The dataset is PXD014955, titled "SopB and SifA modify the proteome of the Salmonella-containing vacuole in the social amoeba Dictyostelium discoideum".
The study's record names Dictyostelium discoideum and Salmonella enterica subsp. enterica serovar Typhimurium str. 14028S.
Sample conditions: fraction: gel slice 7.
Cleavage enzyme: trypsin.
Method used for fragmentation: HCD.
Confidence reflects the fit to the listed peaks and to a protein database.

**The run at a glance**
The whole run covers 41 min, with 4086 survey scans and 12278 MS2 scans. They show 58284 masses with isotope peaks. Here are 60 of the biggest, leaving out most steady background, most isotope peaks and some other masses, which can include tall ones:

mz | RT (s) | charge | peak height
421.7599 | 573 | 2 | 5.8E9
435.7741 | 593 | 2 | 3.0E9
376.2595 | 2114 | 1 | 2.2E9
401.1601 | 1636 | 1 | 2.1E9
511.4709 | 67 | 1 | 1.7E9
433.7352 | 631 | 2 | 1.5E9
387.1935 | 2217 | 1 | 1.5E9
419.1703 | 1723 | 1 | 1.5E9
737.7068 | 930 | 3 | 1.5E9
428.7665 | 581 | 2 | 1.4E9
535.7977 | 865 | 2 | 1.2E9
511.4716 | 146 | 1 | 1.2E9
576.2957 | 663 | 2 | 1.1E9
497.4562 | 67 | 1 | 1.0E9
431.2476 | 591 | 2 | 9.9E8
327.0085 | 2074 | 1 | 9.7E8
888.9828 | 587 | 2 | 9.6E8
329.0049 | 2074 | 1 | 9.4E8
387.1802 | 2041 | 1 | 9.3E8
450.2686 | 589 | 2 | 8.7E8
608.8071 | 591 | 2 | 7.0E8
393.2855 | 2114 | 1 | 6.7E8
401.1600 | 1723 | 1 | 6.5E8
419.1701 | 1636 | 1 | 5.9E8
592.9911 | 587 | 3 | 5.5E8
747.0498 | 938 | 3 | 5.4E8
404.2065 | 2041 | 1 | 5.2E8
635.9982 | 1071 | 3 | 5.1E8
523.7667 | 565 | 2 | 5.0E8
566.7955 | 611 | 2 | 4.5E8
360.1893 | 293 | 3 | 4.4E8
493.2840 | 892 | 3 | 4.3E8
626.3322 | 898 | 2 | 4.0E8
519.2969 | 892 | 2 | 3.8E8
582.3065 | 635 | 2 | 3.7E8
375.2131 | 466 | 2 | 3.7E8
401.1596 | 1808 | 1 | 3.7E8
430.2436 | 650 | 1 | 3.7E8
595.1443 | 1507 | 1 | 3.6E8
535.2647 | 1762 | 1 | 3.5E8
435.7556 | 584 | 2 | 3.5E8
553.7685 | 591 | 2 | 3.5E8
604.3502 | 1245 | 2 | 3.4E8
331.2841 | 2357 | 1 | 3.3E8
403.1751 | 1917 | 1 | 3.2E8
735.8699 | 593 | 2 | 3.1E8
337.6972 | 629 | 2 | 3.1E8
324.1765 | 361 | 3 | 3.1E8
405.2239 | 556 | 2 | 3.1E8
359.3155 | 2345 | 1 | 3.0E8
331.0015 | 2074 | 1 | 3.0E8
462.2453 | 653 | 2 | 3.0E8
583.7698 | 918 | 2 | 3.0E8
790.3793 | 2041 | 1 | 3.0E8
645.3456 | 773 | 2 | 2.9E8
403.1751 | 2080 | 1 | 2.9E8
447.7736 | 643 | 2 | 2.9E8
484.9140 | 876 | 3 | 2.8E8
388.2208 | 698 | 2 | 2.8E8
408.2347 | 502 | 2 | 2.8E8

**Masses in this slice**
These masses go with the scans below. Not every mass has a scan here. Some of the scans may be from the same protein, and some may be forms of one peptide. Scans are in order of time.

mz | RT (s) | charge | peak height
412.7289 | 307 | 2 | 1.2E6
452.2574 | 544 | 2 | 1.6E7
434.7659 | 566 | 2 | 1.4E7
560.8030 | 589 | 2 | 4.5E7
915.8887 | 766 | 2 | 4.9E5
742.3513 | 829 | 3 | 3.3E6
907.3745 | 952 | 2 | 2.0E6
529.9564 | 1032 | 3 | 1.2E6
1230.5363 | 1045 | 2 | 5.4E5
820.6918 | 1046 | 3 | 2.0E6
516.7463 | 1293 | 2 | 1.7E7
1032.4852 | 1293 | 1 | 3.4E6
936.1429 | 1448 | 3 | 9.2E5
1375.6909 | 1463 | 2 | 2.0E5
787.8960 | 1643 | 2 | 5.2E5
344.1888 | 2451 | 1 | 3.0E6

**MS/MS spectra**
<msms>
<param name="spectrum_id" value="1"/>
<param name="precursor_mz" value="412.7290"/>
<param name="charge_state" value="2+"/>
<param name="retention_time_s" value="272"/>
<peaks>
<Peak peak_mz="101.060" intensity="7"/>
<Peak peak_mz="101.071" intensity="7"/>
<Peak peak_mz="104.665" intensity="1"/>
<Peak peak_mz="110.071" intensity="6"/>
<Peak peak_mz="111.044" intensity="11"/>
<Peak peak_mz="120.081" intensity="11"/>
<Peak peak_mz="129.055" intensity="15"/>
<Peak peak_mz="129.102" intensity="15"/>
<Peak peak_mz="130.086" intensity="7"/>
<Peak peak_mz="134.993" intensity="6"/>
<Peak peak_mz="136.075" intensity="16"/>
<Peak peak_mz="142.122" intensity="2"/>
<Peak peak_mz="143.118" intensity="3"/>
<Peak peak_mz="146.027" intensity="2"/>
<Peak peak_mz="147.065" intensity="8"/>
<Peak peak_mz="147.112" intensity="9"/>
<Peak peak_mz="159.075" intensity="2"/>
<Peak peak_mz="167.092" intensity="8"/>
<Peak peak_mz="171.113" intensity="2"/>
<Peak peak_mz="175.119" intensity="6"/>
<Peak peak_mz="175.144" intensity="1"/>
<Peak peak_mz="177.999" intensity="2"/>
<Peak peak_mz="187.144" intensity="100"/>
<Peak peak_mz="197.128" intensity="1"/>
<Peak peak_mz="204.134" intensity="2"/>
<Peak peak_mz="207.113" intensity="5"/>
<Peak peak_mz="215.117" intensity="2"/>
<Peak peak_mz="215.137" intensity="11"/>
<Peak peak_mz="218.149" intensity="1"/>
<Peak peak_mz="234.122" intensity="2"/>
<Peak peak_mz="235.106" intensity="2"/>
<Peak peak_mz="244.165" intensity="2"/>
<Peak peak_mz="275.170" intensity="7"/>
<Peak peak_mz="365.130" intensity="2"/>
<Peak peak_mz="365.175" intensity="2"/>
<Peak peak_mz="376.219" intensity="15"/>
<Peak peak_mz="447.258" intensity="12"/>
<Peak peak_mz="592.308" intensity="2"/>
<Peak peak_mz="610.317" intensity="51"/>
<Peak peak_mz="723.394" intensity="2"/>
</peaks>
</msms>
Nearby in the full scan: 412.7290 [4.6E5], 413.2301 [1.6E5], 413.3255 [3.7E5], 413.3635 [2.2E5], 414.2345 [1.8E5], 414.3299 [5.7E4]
Suggested sequence: TLYATGAK (99%)
Assignments:
* 147.11 = y1
* 218.15 = y2
* 275.17 = y3
* 376.22 = y4
* 447.26 = y5
* 610.32 = y6
* 723.39 = y7
* 215.14 = b2
* 129.10 = y1-H2O
* 130.09 = y1-NH3
* 592.31 = y6-H2O
* 197.13 = b2-H2O
* 187.14 = a2
* 159.08 = int. TG
* 207.11 = int. YA-CO
* 235.11 = int. YA
* 136.08 = immonium Y

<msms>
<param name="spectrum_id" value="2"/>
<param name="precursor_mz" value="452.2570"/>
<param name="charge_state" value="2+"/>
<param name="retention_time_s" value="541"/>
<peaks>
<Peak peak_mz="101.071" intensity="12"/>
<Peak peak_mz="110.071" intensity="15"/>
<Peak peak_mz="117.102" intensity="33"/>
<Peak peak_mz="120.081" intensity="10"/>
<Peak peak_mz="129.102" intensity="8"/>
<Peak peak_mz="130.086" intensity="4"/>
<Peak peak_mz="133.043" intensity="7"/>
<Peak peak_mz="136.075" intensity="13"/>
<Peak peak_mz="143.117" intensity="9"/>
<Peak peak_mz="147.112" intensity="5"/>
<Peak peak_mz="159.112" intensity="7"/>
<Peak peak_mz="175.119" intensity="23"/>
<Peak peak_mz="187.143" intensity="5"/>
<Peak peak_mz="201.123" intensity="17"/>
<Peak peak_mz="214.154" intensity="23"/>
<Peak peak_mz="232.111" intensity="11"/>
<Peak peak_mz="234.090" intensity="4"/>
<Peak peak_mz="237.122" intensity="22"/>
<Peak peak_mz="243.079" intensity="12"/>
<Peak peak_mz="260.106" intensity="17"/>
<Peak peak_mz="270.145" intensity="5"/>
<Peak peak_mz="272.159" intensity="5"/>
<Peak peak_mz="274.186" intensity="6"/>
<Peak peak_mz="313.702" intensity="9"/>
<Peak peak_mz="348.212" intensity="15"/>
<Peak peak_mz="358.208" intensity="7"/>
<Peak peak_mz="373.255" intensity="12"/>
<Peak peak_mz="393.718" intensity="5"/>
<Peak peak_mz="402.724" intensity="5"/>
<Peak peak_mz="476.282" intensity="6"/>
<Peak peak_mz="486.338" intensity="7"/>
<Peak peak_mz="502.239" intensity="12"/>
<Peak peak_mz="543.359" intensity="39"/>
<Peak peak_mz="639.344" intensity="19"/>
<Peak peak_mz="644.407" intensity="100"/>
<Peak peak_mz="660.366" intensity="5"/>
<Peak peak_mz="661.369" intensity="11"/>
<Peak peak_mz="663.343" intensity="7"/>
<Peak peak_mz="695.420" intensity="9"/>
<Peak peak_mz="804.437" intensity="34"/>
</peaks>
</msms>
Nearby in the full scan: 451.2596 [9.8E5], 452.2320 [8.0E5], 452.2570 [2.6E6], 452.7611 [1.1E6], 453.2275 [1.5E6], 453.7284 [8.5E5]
Suggested sequence: VC(+57.02)TGLVVR (99%)
Assignments:
* 175.12 = y1
* 274.19 = y2
* 373.26 = y3
* 486.34 = y4
* 543.36 = y5
* 644.41 = y6
* 804.44 = y7
* 402.72 = y7++
* 260.11 = b2
* 313.70 = y6-H2O++
* 393.72 = y7-H2O++
* 232.11 = a2
* 272.16 = int. TGL
* 133.04 = immonium C(cam)

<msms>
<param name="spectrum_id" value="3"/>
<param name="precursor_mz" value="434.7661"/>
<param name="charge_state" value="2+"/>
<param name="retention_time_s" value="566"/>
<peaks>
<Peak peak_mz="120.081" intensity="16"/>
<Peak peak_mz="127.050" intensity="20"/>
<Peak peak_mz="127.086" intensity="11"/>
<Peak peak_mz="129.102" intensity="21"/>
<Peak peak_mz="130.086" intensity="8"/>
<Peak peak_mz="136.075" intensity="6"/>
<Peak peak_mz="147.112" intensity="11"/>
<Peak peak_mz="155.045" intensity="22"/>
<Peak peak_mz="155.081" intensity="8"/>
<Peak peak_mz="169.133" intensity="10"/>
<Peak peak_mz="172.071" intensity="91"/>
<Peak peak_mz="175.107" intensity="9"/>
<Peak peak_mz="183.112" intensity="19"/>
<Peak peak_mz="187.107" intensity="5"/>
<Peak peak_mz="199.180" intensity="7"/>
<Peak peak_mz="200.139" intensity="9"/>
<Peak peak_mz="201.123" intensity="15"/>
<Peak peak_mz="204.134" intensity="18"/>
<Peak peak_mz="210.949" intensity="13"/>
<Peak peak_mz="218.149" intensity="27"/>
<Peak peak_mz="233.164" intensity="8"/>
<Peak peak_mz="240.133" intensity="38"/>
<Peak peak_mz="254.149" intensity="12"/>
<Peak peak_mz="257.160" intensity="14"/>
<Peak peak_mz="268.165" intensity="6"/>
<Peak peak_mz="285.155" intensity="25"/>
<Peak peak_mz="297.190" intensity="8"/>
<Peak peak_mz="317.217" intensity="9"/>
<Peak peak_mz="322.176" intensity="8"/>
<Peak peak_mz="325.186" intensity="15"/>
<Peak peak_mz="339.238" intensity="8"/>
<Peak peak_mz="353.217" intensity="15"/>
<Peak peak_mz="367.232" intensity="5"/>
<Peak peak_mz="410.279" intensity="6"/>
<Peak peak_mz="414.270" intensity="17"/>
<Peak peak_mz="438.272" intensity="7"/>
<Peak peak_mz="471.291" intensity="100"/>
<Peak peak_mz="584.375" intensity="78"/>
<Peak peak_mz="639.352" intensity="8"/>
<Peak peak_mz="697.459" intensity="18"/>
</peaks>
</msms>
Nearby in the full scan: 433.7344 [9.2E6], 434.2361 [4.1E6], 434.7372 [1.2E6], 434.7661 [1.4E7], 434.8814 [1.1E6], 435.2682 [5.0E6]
Suggested sequence: GNILGPVAK (99%)
Assignments:
* 147.11 = y1
* 218.15 = y2
* 317.22 = y3
* 414.27 = y4
* 471.29 = y5
* 584.38 = y6
* 697.46 = y7
* 172.07 = b2
* 285.16 = b3
* 129.10 = y1-H2O
* 130.09 = y1-NH3
* 200.14 = y2-H2O
* 201.12 = y2-NH3
* 155.05 = b2-NH3
* 257.16 = a3
* 127.09 = int. GP-CO
* 155.08 = int. GP
* 254.15 = int. GPV
* 268.17 = int. LGP
* 325.19 = int. GPVA
* 367.23 = int. LGPV

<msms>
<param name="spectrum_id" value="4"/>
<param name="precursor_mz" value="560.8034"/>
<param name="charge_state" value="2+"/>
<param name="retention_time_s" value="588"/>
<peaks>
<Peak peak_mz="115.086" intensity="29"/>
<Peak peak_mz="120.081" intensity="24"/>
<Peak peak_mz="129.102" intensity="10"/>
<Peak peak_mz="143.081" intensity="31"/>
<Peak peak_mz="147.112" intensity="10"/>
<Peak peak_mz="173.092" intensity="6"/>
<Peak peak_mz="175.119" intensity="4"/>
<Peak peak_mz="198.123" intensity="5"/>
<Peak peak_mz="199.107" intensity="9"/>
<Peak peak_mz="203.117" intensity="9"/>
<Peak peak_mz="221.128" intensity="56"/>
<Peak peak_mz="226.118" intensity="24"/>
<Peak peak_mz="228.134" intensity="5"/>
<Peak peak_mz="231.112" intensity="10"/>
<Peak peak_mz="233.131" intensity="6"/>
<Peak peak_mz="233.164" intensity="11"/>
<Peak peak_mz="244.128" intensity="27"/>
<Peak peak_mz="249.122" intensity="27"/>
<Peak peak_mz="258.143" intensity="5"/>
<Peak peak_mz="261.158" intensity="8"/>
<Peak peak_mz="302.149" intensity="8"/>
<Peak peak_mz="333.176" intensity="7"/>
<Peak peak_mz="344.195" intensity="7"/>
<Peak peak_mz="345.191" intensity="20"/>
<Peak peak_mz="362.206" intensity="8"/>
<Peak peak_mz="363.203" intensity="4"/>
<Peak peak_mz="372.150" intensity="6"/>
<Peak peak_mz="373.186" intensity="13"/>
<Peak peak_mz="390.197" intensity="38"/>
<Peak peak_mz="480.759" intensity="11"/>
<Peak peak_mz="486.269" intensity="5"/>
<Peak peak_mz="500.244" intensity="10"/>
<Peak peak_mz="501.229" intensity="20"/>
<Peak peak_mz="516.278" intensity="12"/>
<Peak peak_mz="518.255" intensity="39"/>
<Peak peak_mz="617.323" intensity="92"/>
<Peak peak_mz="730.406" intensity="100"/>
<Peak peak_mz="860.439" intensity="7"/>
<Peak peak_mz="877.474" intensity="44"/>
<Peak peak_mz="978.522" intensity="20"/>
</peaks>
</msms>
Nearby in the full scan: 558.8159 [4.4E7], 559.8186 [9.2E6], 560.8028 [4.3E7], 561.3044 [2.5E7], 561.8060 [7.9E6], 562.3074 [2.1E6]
Suggested sequence: AATFLVQGGEK (99%)
Assignments:
* 147.11 = y1
* 333.18 = y3
* 390.20 = y4
* 518.26 = y5
* 617.32 = y6
* 730.41 = y7
* 877.47 = y8
* 978.52 = y9
* 143.08 = b2
* 244.13 = b3
* 129.10 = y1-H2O
* 258.14 = y2-H2O
* 500.24 = y5-H2O
* 501.23 = y5-NH3
* 480.76 = y9-H2O++
* 516.28 = y10-H2O++
* 226.12 = b3-H2O
* 373.19 = b4-H2O
* 486.27 = b5-H2O
* 115.09 = a2
* 173.09 = int. AT
* 221.13 = int. TF-CO
* 228.13 = int. VQ
* 231.11 = int. TF-H2O
* 233.16 = int. FL-CO
* 249.12 = int. TF
* 261.16 = int. FL
* 344.20 = int. TFL-H2O
* 362.21 = int. TFL
* 372.15 = int. QGGE
* 120.08 = immonium F

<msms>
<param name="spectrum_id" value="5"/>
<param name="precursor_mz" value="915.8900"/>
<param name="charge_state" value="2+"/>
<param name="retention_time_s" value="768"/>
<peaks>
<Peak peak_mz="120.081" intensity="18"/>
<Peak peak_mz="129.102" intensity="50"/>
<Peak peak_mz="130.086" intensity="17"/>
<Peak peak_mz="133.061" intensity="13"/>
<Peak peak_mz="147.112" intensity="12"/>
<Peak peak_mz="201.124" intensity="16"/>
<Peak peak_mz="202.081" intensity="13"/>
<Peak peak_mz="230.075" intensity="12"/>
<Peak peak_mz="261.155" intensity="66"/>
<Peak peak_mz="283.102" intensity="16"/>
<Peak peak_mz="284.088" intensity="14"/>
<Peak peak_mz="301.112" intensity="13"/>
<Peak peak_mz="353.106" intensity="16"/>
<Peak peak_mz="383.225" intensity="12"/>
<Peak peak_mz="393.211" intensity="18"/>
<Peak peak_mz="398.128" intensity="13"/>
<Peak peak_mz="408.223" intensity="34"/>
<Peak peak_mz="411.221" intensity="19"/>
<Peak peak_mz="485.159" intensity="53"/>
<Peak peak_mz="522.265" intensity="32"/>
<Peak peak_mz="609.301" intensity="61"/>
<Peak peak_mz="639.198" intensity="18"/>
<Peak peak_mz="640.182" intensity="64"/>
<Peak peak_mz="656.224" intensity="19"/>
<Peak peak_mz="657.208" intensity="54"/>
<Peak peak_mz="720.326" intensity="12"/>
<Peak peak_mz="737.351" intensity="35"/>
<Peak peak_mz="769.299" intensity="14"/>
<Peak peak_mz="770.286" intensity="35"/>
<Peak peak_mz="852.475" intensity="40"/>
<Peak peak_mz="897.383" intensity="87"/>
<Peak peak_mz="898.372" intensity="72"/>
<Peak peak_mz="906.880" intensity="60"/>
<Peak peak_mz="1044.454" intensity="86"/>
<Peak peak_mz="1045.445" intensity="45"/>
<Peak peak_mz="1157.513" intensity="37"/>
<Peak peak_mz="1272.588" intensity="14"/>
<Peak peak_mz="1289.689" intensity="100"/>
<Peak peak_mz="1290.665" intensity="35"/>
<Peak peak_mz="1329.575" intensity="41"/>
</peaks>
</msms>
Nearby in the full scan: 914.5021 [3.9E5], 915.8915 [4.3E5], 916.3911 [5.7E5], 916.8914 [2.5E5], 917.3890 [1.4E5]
Suggested sequence: QGDNSGDLFC(+57.02)QSNFNK (99%)
Assignments:
* 147.11 = y1
* 261.16 = y2
* 408.22 = y3
* 522.27 = y4
* 609.30 = y5
* 737.35 = y6
* 897.38 = y7
* 1044.45 = y8
* 1329.58 = y11
* 301.11 = b3
* 129.10 = y1-H2O
* 130.09 = y1-NH3
* 720.33 = y6-NH3
* 283.10 = b3-H2O
* 284.09 = b3-NH3
* 398.13 = b4-NH3
* 485.16 = b5-NH3
* 656.22 = b7-H2O
* 657.21 = b7-NH3
* 769.30 = b8-H2O
* 770.29 = b8-NH3
* 906.88 = precursor-H2O++
* 202.08 = int. NS
* 230.08 = int. DN
* 120.08 = immonium F

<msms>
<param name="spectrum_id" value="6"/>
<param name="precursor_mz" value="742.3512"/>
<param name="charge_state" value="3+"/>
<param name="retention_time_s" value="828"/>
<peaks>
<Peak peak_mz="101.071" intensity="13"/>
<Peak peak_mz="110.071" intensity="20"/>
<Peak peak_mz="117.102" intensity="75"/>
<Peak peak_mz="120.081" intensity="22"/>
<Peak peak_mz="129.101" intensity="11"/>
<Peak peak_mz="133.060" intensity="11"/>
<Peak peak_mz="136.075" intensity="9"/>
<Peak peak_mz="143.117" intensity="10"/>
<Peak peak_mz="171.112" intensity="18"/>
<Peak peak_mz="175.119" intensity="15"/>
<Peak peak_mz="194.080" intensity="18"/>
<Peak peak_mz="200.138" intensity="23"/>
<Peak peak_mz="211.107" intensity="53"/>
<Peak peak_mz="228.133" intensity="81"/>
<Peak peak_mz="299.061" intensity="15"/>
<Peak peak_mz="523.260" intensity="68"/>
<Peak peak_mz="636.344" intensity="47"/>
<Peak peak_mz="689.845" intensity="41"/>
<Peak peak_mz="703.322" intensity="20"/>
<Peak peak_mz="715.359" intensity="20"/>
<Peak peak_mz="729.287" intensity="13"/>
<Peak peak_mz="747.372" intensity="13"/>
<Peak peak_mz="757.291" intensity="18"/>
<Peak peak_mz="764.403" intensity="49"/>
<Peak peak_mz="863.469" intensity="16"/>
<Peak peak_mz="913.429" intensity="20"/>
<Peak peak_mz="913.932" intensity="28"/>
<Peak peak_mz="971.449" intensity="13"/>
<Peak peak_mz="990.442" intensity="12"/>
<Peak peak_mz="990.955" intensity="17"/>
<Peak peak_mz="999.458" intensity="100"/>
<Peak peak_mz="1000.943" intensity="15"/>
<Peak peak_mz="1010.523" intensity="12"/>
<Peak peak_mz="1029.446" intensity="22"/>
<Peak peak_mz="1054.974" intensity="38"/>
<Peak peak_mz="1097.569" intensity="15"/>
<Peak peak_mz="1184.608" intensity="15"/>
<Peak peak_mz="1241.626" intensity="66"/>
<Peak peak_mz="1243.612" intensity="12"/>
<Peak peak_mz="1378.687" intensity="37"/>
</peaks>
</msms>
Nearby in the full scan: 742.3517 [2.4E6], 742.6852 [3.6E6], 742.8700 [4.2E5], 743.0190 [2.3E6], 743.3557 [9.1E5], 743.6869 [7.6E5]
Suggested sequence: VQGDTC(+57.02)SVHGSSFVQLGSGFR (99%)
Assignments:
* 175.12 = y1
* 523.26 = y5
* 636.34 = y6
* 764.40 = y7
* 863.47 = y8
* 1097.57 = y10
* 1184.61 = y11
* 1241.63 = y12
* 1378.69 = y13
* 689.85 = y13++
* 913.43 = y17++
* 999.46 = y19++
* 228.13 = b2
* 747.37 = y7-NH3
* 1054.97 = y20-NH3++
* 211.11 = b2-NH3
* 200.14 = a2
* 143.12 = int. LG-CO
* 171.11 = int. LG
* 101.07 = immonium Q
* 110.07 = immonium H
* 120.08 = immonium F
* 913.93 = y17++ isotope

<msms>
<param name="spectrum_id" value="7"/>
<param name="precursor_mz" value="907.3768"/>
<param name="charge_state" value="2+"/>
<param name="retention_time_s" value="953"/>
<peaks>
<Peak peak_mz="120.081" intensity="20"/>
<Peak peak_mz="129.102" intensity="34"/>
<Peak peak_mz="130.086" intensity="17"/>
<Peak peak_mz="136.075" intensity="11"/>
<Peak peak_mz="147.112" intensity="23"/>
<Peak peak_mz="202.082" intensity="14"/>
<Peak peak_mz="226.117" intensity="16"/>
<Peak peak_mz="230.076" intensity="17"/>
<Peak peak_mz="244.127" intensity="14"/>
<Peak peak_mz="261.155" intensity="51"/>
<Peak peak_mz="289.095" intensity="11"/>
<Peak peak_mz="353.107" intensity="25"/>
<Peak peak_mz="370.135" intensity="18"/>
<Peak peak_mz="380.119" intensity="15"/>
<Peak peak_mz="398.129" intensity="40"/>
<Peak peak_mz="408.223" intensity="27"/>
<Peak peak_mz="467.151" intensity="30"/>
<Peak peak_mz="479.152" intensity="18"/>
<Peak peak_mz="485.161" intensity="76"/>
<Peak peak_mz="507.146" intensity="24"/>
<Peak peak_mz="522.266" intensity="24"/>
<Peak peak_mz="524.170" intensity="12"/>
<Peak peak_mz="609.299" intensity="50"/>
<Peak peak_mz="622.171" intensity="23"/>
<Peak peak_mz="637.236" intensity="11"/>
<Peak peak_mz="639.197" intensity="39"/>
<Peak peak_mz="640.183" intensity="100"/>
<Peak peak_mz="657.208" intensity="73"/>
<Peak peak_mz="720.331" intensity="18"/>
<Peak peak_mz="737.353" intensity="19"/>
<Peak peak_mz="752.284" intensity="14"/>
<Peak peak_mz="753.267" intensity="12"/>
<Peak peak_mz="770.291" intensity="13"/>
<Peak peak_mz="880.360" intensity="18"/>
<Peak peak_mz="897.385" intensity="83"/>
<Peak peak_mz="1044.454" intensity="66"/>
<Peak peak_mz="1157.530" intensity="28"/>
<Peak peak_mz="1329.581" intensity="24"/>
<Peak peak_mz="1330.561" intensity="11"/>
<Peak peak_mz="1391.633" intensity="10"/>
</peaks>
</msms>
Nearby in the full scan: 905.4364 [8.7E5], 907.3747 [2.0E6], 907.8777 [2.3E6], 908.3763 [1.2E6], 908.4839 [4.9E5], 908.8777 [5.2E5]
Against scan 5, the neutral mass is about 17.03 Da lighter. The peaks in common include scan 5's y2, y3, y4, y5, y6, y7, y8 and y11.
Suggested sequence: (-17.03)-QGDNSGDLFC(+57.02)QSNFNK (99%)
Assignments:
* 147.11 = y1
* 261.16 = y2
* 408.22 = y3
* 522.27 = y4
* 609.30 = y5
* 737.35 = y6
* 897.39 = y7
* 1044.45 = y8
* 1157.53 = y9
* 1329.58 = y11
* 398.13 = b4
* 485.16 = b5
* 657.21 = b7
* 770.29 = b8
* 129.10 = y1-H2O
* 130.09 = y1-NH3
* 244.13 = y2-NH3
* 720.33 = y6-NH3
* 880.36 = y7-NH3
* 380.12 = b4-H2O
* 467.15 = b5-H2O
* 524.17 = b6-H2O
* 639.20 = b7-H2O
* 640.18 = b7-NH3
* 752.28 = b8-H2O
* 753.27 = b8-NH3
* 370.14 = a4
* 202.08 = int. NS
* 230.08 = int. DN
* 289.10 = int. C(+57.02)Q
* 120.08 = immonium F

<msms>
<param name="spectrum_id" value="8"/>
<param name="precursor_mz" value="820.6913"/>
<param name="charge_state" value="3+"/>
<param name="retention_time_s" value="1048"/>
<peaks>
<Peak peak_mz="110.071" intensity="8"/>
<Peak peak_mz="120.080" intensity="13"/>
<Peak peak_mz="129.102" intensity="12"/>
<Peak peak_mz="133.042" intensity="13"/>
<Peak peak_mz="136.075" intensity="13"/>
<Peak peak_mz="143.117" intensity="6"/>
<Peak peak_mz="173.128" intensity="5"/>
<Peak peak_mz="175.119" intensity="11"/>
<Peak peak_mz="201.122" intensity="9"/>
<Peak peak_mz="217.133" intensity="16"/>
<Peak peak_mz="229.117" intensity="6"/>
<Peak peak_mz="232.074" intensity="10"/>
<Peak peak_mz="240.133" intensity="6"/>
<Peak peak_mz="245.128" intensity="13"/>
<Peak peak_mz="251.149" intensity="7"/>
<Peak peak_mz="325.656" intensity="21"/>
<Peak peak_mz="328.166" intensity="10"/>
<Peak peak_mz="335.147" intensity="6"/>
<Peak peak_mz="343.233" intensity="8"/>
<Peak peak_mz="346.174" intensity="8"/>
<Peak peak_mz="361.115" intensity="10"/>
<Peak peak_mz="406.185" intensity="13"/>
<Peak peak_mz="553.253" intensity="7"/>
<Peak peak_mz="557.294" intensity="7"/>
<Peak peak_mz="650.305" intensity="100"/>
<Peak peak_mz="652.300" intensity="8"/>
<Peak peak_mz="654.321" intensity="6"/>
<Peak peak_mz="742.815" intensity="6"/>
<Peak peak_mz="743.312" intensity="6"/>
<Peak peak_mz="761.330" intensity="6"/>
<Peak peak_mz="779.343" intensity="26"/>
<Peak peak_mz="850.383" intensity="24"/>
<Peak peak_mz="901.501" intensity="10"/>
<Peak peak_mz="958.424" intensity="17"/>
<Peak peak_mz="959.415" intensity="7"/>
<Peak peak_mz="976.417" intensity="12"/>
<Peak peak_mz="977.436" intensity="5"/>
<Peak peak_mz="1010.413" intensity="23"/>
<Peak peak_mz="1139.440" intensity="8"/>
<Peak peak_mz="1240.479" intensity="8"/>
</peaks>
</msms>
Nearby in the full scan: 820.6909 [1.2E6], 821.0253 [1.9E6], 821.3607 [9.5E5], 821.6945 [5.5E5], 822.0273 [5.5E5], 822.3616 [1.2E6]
Suggested sequence: LSGLGETC(+57.02)GTPFTEC(+57.02)AEPFAC(+57.02)R (99%)
Assignments:
* 175.12 = y1
* 335.15 = y2
* 406.19 = y3
* 553.25 = y4
* 650.31 = y5
* 325.66 = y5++
* 779.34 = y6
* 850.38 = y7
* 1010.41 = y8
* 742.82 = y12++
* 201.12 = b2
* 557.29 = b6
* 761.33 = y6-H2O
* 240.13 = b3-H2O
* 958.42 = b10-H2O
* 173.13 = a2
* 217.13 = int. PF-CO
* 232.07 = int. C(+57.02)A
* 245.13 = int. PF
* 328.17 = int. TPF-H2O
* 346.17 = int. TPF
* 361.12 = int. EC(+57.02)A
* 120.08 = immonium F
* 133.04 = immonium C(cam)
* 743.31 = y12++ isotope

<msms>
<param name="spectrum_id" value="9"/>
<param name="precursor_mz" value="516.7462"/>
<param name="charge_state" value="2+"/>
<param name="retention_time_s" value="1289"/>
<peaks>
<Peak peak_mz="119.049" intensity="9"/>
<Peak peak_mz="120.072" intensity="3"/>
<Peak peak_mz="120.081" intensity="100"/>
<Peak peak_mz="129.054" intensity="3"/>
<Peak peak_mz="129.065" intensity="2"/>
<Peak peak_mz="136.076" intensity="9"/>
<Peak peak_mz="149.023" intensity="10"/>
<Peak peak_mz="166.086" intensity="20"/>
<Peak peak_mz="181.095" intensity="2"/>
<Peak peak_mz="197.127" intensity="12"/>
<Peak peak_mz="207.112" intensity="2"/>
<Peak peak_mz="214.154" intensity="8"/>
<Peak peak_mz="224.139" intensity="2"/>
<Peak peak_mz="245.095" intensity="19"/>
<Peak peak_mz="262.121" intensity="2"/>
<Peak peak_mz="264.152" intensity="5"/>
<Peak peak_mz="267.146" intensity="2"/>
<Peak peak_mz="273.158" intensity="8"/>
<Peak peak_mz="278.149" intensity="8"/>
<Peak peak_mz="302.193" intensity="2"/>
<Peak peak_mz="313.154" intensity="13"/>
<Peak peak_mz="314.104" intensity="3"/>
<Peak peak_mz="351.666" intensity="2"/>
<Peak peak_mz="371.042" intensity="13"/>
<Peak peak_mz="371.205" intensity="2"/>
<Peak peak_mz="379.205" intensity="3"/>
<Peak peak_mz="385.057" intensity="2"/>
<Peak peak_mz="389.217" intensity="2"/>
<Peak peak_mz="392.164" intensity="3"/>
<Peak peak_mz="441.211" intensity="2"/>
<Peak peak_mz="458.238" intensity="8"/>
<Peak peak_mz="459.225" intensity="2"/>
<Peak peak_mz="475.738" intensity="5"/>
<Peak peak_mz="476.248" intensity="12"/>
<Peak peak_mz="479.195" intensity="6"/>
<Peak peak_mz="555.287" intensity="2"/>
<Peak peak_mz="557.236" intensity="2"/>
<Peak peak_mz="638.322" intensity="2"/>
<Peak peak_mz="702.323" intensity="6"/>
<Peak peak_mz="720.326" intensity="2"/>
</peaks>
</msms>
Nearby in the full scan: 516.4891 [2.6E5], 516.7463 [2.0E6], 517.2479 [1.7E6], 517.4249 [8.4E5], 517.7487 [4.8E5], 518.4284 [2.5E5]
Suggested sequence: QIFSPM(+15.99)FF (99%)
Assignments:
* 166.09 = y1
* 313.15 = y2
* 557.24 = y4
* 389.22 = b3
* 476.25 = b4
* 224.14 = b2-H2O
* 371.21 = b3-H2O
* 458.24 = b4-H2O
* 459.23 = b4-NH3
* 555.29 = b5-H2O
* 702.32 = b6-H2O
* 214.15 = a2
* 245.10 = int. PM(+15.99)
* 392.16 = int. PM(+15.99)F
* 479.20 = int. FSPM(+15.99)
* 120.08 = immonium F

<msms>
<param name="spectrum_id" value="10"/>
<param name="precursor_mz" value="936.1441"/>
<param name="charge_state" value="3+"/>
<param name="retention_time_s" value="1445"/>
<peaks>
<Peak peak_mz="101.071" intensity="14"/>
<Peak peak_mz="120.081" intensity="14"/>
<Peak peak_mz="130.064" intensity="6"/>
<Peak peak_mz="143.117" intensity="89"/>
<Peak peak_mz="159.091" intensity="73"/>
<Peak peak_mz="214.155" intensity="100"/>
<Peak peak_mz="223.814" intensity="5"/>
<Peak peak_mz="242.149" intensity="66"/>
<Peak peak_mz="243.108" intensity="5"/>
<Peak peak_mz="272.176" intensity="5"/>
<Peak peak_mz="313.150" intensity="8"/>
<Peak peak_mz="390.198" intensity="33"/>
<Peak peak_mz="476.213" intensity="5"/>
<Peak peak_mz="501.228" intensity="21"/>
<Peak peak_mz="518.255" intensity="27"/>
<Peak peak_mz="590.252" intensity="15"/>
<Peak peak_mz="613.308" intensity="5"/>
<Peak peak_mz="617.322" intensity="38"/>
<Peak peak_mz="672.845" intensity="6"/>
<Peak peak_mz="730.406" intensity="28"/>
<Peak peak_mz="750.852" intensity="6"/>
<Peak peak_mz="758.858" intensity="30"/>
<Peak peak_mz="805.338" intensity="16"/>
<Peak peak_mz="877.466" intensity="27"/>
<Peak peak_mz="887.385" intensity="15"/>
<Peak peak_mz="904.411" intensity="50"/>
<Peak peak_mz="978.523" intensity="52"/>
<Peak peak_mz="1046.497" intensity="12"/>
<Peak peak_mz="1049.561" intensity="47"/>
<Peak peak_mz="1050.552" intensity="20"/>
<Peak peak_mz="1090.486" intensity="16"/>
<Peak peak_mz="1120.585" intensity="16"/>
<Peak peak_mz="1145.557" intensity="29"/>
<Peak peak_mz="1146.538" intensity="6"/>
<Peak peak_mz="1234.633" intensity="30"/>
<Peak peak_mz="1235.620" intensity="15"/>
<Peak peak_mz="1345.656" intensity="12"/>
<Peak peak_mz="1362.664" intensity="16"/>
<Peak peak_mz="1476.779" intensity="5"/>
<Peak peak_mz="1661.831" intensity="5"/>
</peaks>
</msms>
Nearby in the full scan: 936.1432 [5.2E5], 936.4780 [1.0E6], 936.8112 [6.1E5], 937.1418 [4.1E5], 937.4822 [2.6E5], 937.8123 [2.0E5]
Suggested sequence: (+57.02)-LAPAGSYNTNVWLQNAATFLVQGGEK (40%); alternatively other (60%)
Assignments:
* 390.20 = y4
* 518.26 = y5
* 617.32 = y6
* 730.41 = y7
* 877.47 = y8
* 978.52 = y9
* 1049.56 = y10
* 1120.59 = y11
* 1234.63 = y12
* 242.15 = b2
* 1046.50 = b10
* 1145.56 = b11
* 501.23 = y5-NH3
* 1345.66 = y13-NH3
* 672.85 = y13-H2O++
* 143.12 = a1
* 214.16 = a2
* 243.11 = int. QN
* 313.15 = int. PAGS
* 476.21 = int. PAGSY
* 590.25 = int. PAGSYN
* 101.07 = immonium Q
* 120.08 = immonium F
* 159.09 = immonium W

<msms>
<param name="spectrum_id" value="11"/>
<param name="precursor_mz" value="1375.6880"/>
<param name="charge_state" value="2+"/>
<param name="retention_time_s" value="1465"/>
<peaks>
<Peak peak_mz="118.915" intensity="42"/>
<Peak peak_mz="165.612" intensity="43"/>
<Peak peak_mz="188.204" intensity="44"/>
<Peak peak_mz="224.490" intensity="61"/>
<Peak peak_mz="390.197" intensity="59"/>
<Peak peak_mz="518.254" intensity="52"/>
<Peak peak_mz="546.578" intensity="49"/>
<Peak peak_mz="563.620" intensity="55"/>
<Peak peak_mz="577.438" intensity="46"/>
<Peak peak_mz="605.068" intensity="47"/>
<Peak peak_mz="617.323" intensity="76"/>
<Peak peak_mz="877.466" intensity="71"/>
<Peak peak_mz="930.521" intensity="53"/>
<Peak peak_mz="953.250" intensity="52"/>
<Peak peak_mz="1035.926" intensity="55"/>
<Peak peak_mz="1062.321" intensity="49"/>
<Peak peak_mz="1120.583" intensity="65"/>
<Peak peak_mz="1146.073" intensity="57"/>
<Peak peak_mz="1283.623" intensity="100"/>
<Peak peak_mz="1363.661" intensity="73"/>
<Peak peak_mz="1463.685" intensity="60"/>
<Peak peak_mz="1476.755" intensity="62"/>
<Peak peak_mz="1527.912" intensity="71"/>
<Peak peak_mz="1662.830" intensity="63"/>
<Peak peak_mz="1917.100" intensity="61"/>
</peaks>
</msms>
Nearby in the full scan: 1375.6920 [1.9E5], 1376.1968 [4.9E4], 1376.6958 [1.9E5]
Relative to scan 4, the neutral mass is about 1629.77 Da heavier. Recurring here: scan 4's y4, y5, y6 and y8.
Suggested sequence: LAPAGSYNTNVWLQN(+0.98)AATFLVQGGEK (75%); alternatively LAPAGSYNTNVWLQ(+0.98)NAATFLVQGGEK (15%)
Assignments for the first candidate:
* 390.20 = y4
* 518.25 = y5
* 617.32 = y6
* 877.47 = y8
* 1120.58 = y11
* 1363.66 = y13
* 1476.76 = y14
* 1662.83 = y15
* 1283.62 = y24++

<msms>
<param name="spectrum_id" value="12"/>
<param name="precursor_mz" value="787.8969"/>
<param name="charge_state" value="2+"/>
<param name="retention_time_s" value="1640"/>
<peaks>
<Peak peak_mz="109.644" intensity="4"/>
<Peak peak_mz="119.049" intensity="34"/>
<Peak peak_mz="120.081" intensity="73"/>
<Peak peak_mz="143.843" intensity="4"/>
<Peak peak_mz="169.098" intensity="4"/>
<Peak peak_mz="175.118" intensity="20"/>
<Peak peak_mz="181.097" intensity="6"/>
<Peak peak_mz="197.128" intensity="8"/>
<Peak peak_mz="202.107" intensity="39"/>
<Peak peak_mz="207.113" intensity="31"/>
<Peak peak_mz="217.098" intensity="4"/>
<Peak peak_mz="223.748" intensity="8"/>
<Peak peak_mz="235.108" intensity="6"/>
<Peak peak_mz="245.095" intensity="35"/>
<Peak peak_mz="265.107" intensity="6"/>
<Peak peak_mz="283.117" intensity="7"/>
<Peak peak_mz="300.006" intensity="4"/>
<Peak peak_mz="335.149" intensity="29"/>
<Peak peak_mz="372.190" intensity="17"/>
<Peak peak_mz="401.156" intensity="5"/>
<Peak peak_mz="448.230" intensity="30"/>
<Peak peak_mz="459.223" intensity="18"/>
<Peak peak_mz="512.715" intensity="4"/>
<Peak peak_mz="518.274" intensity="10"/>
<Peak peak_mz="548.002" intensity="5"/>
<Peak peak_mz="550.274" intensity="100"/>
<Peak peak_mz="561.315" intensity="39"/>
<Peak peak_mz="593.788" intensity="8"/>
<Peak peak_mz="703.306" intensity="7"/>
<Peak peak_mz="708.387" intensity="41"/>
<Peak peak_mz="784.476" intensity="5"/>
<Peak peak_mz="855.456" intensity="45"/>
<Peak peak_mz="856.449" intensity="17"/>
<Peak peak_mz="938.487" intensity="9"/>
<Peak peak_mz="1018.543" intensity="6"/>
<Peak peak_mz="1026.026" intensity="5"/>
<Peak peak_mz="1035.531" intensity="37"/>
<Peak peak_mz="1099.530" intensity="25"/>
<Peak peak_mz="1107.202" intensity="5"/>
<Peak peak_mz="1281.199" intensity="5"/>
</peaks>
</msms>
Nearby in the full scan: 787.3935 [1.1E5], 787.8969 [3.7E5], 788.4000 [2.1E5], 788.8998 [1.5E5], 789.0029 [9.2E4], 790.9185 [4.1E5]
Against scan 9, this peptide measures about 542.30 Da heavier. Moved by the same mass: scan 9's y1 to 708.39 (y5 here), y2 to 855.46 (y6 here), y4 to 1099.53 (y8 here).
Suggested sequence: QIFSPM(+15.99)FFLLC(+57.02)R (99%)
Assignments:
* 175.12 = y1
* 335.15 = y2
* 448.23 = y3
* 561.32 = y4
* 708.39 = y5
* 855.46 = y6
* 1099.53 = y8
* 550.27 = y8++
* 593.79 = y9++
* 938.49 = y7-CH4SO
* 518.27 = y8-CH4SO++
* 372.19 = b3-NH3
* 459.22 = b4-NH3
* 703.31 = b6-NH3
* 207.11 = int. FS-CO
* 217.10 = int. PM(+15.99)-CO
* 235.11 = int. FS
* 245.10 = int. PM(+15.99)
* 120.08 = immonium F

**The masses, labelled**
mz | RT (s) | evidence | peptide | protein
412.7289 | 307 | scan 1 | TLYATGAK | Dd-gdcA
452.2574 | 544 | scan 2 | VC(+57.02)TGLVVR | rpl23
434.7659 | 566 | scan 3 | GNILGPVAK | rpl23
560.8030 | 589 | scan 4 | AATFLVQGGEK | smt1
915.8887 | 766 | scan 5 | QGDNSGDLFC(+57.02)QSNFNK | Dd-gdcA
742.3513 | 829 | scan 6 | VQGDTC(+57.02)SVHGSSFVQLGSGFR | Dd-gdcA
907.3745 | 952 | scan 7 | (-17.03)-QGDNSGDLFC(+57.02)QSNFNK | Dd-gdcA
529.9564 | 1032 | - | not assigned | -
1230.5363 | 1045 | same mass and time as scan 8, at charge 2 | LSGLGETC(+57.02)GTPFTEC(+57.02)AEPFAC(+57.02)R | Dd-gdcA
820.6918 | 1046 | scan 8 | LSGLGETC(+57.02)GTPFTEC(+57.02)AEPFAC(+57.02)R | Dd-gdcA
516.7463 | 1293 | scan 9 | QIFSPM(+15.99)FF | smt1
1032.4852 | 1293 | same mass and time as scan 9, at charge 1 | QIFSPM(+15.99)FF | smt1
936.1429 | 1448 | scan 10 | (+57.02)-LAPAGSYNTNVWLQNAATFLVQGGEK (only a guess) | smt1, if the peptide is right
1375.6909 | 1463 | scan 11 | LAPAGSYNTNVWLQN(+0.98)AATFLVQGGEK (site uncertain) | smt1
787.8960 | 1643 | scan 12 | QIFSPM(+15.99)FFLLC(+57.02)R | smt1
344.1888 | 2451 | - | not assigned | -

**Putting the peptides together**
- Scans 1, 5, 6, 7 and 8: 4 peptides of Dd-gdcA protein (Dd-gdcA, Q8STF9). These scans cover residues 71-92, 167-174 and 191-227 of its 377 residues.
- Scans 2 and 3: 2 peptides of Large ribosomal subunit protein uL14 (rpl23, Q54G86). These scans cover residues 73-80 and 111-119 of its 136 residues.
- Scans 4, 9, 11 and 12: 4 peptides of Probable cycloartenol-C-24-methyltransferase 1 (smt1, Q54I98). These scans cover residues 312-349 of its 354 residues. Scan 10 may belong here too.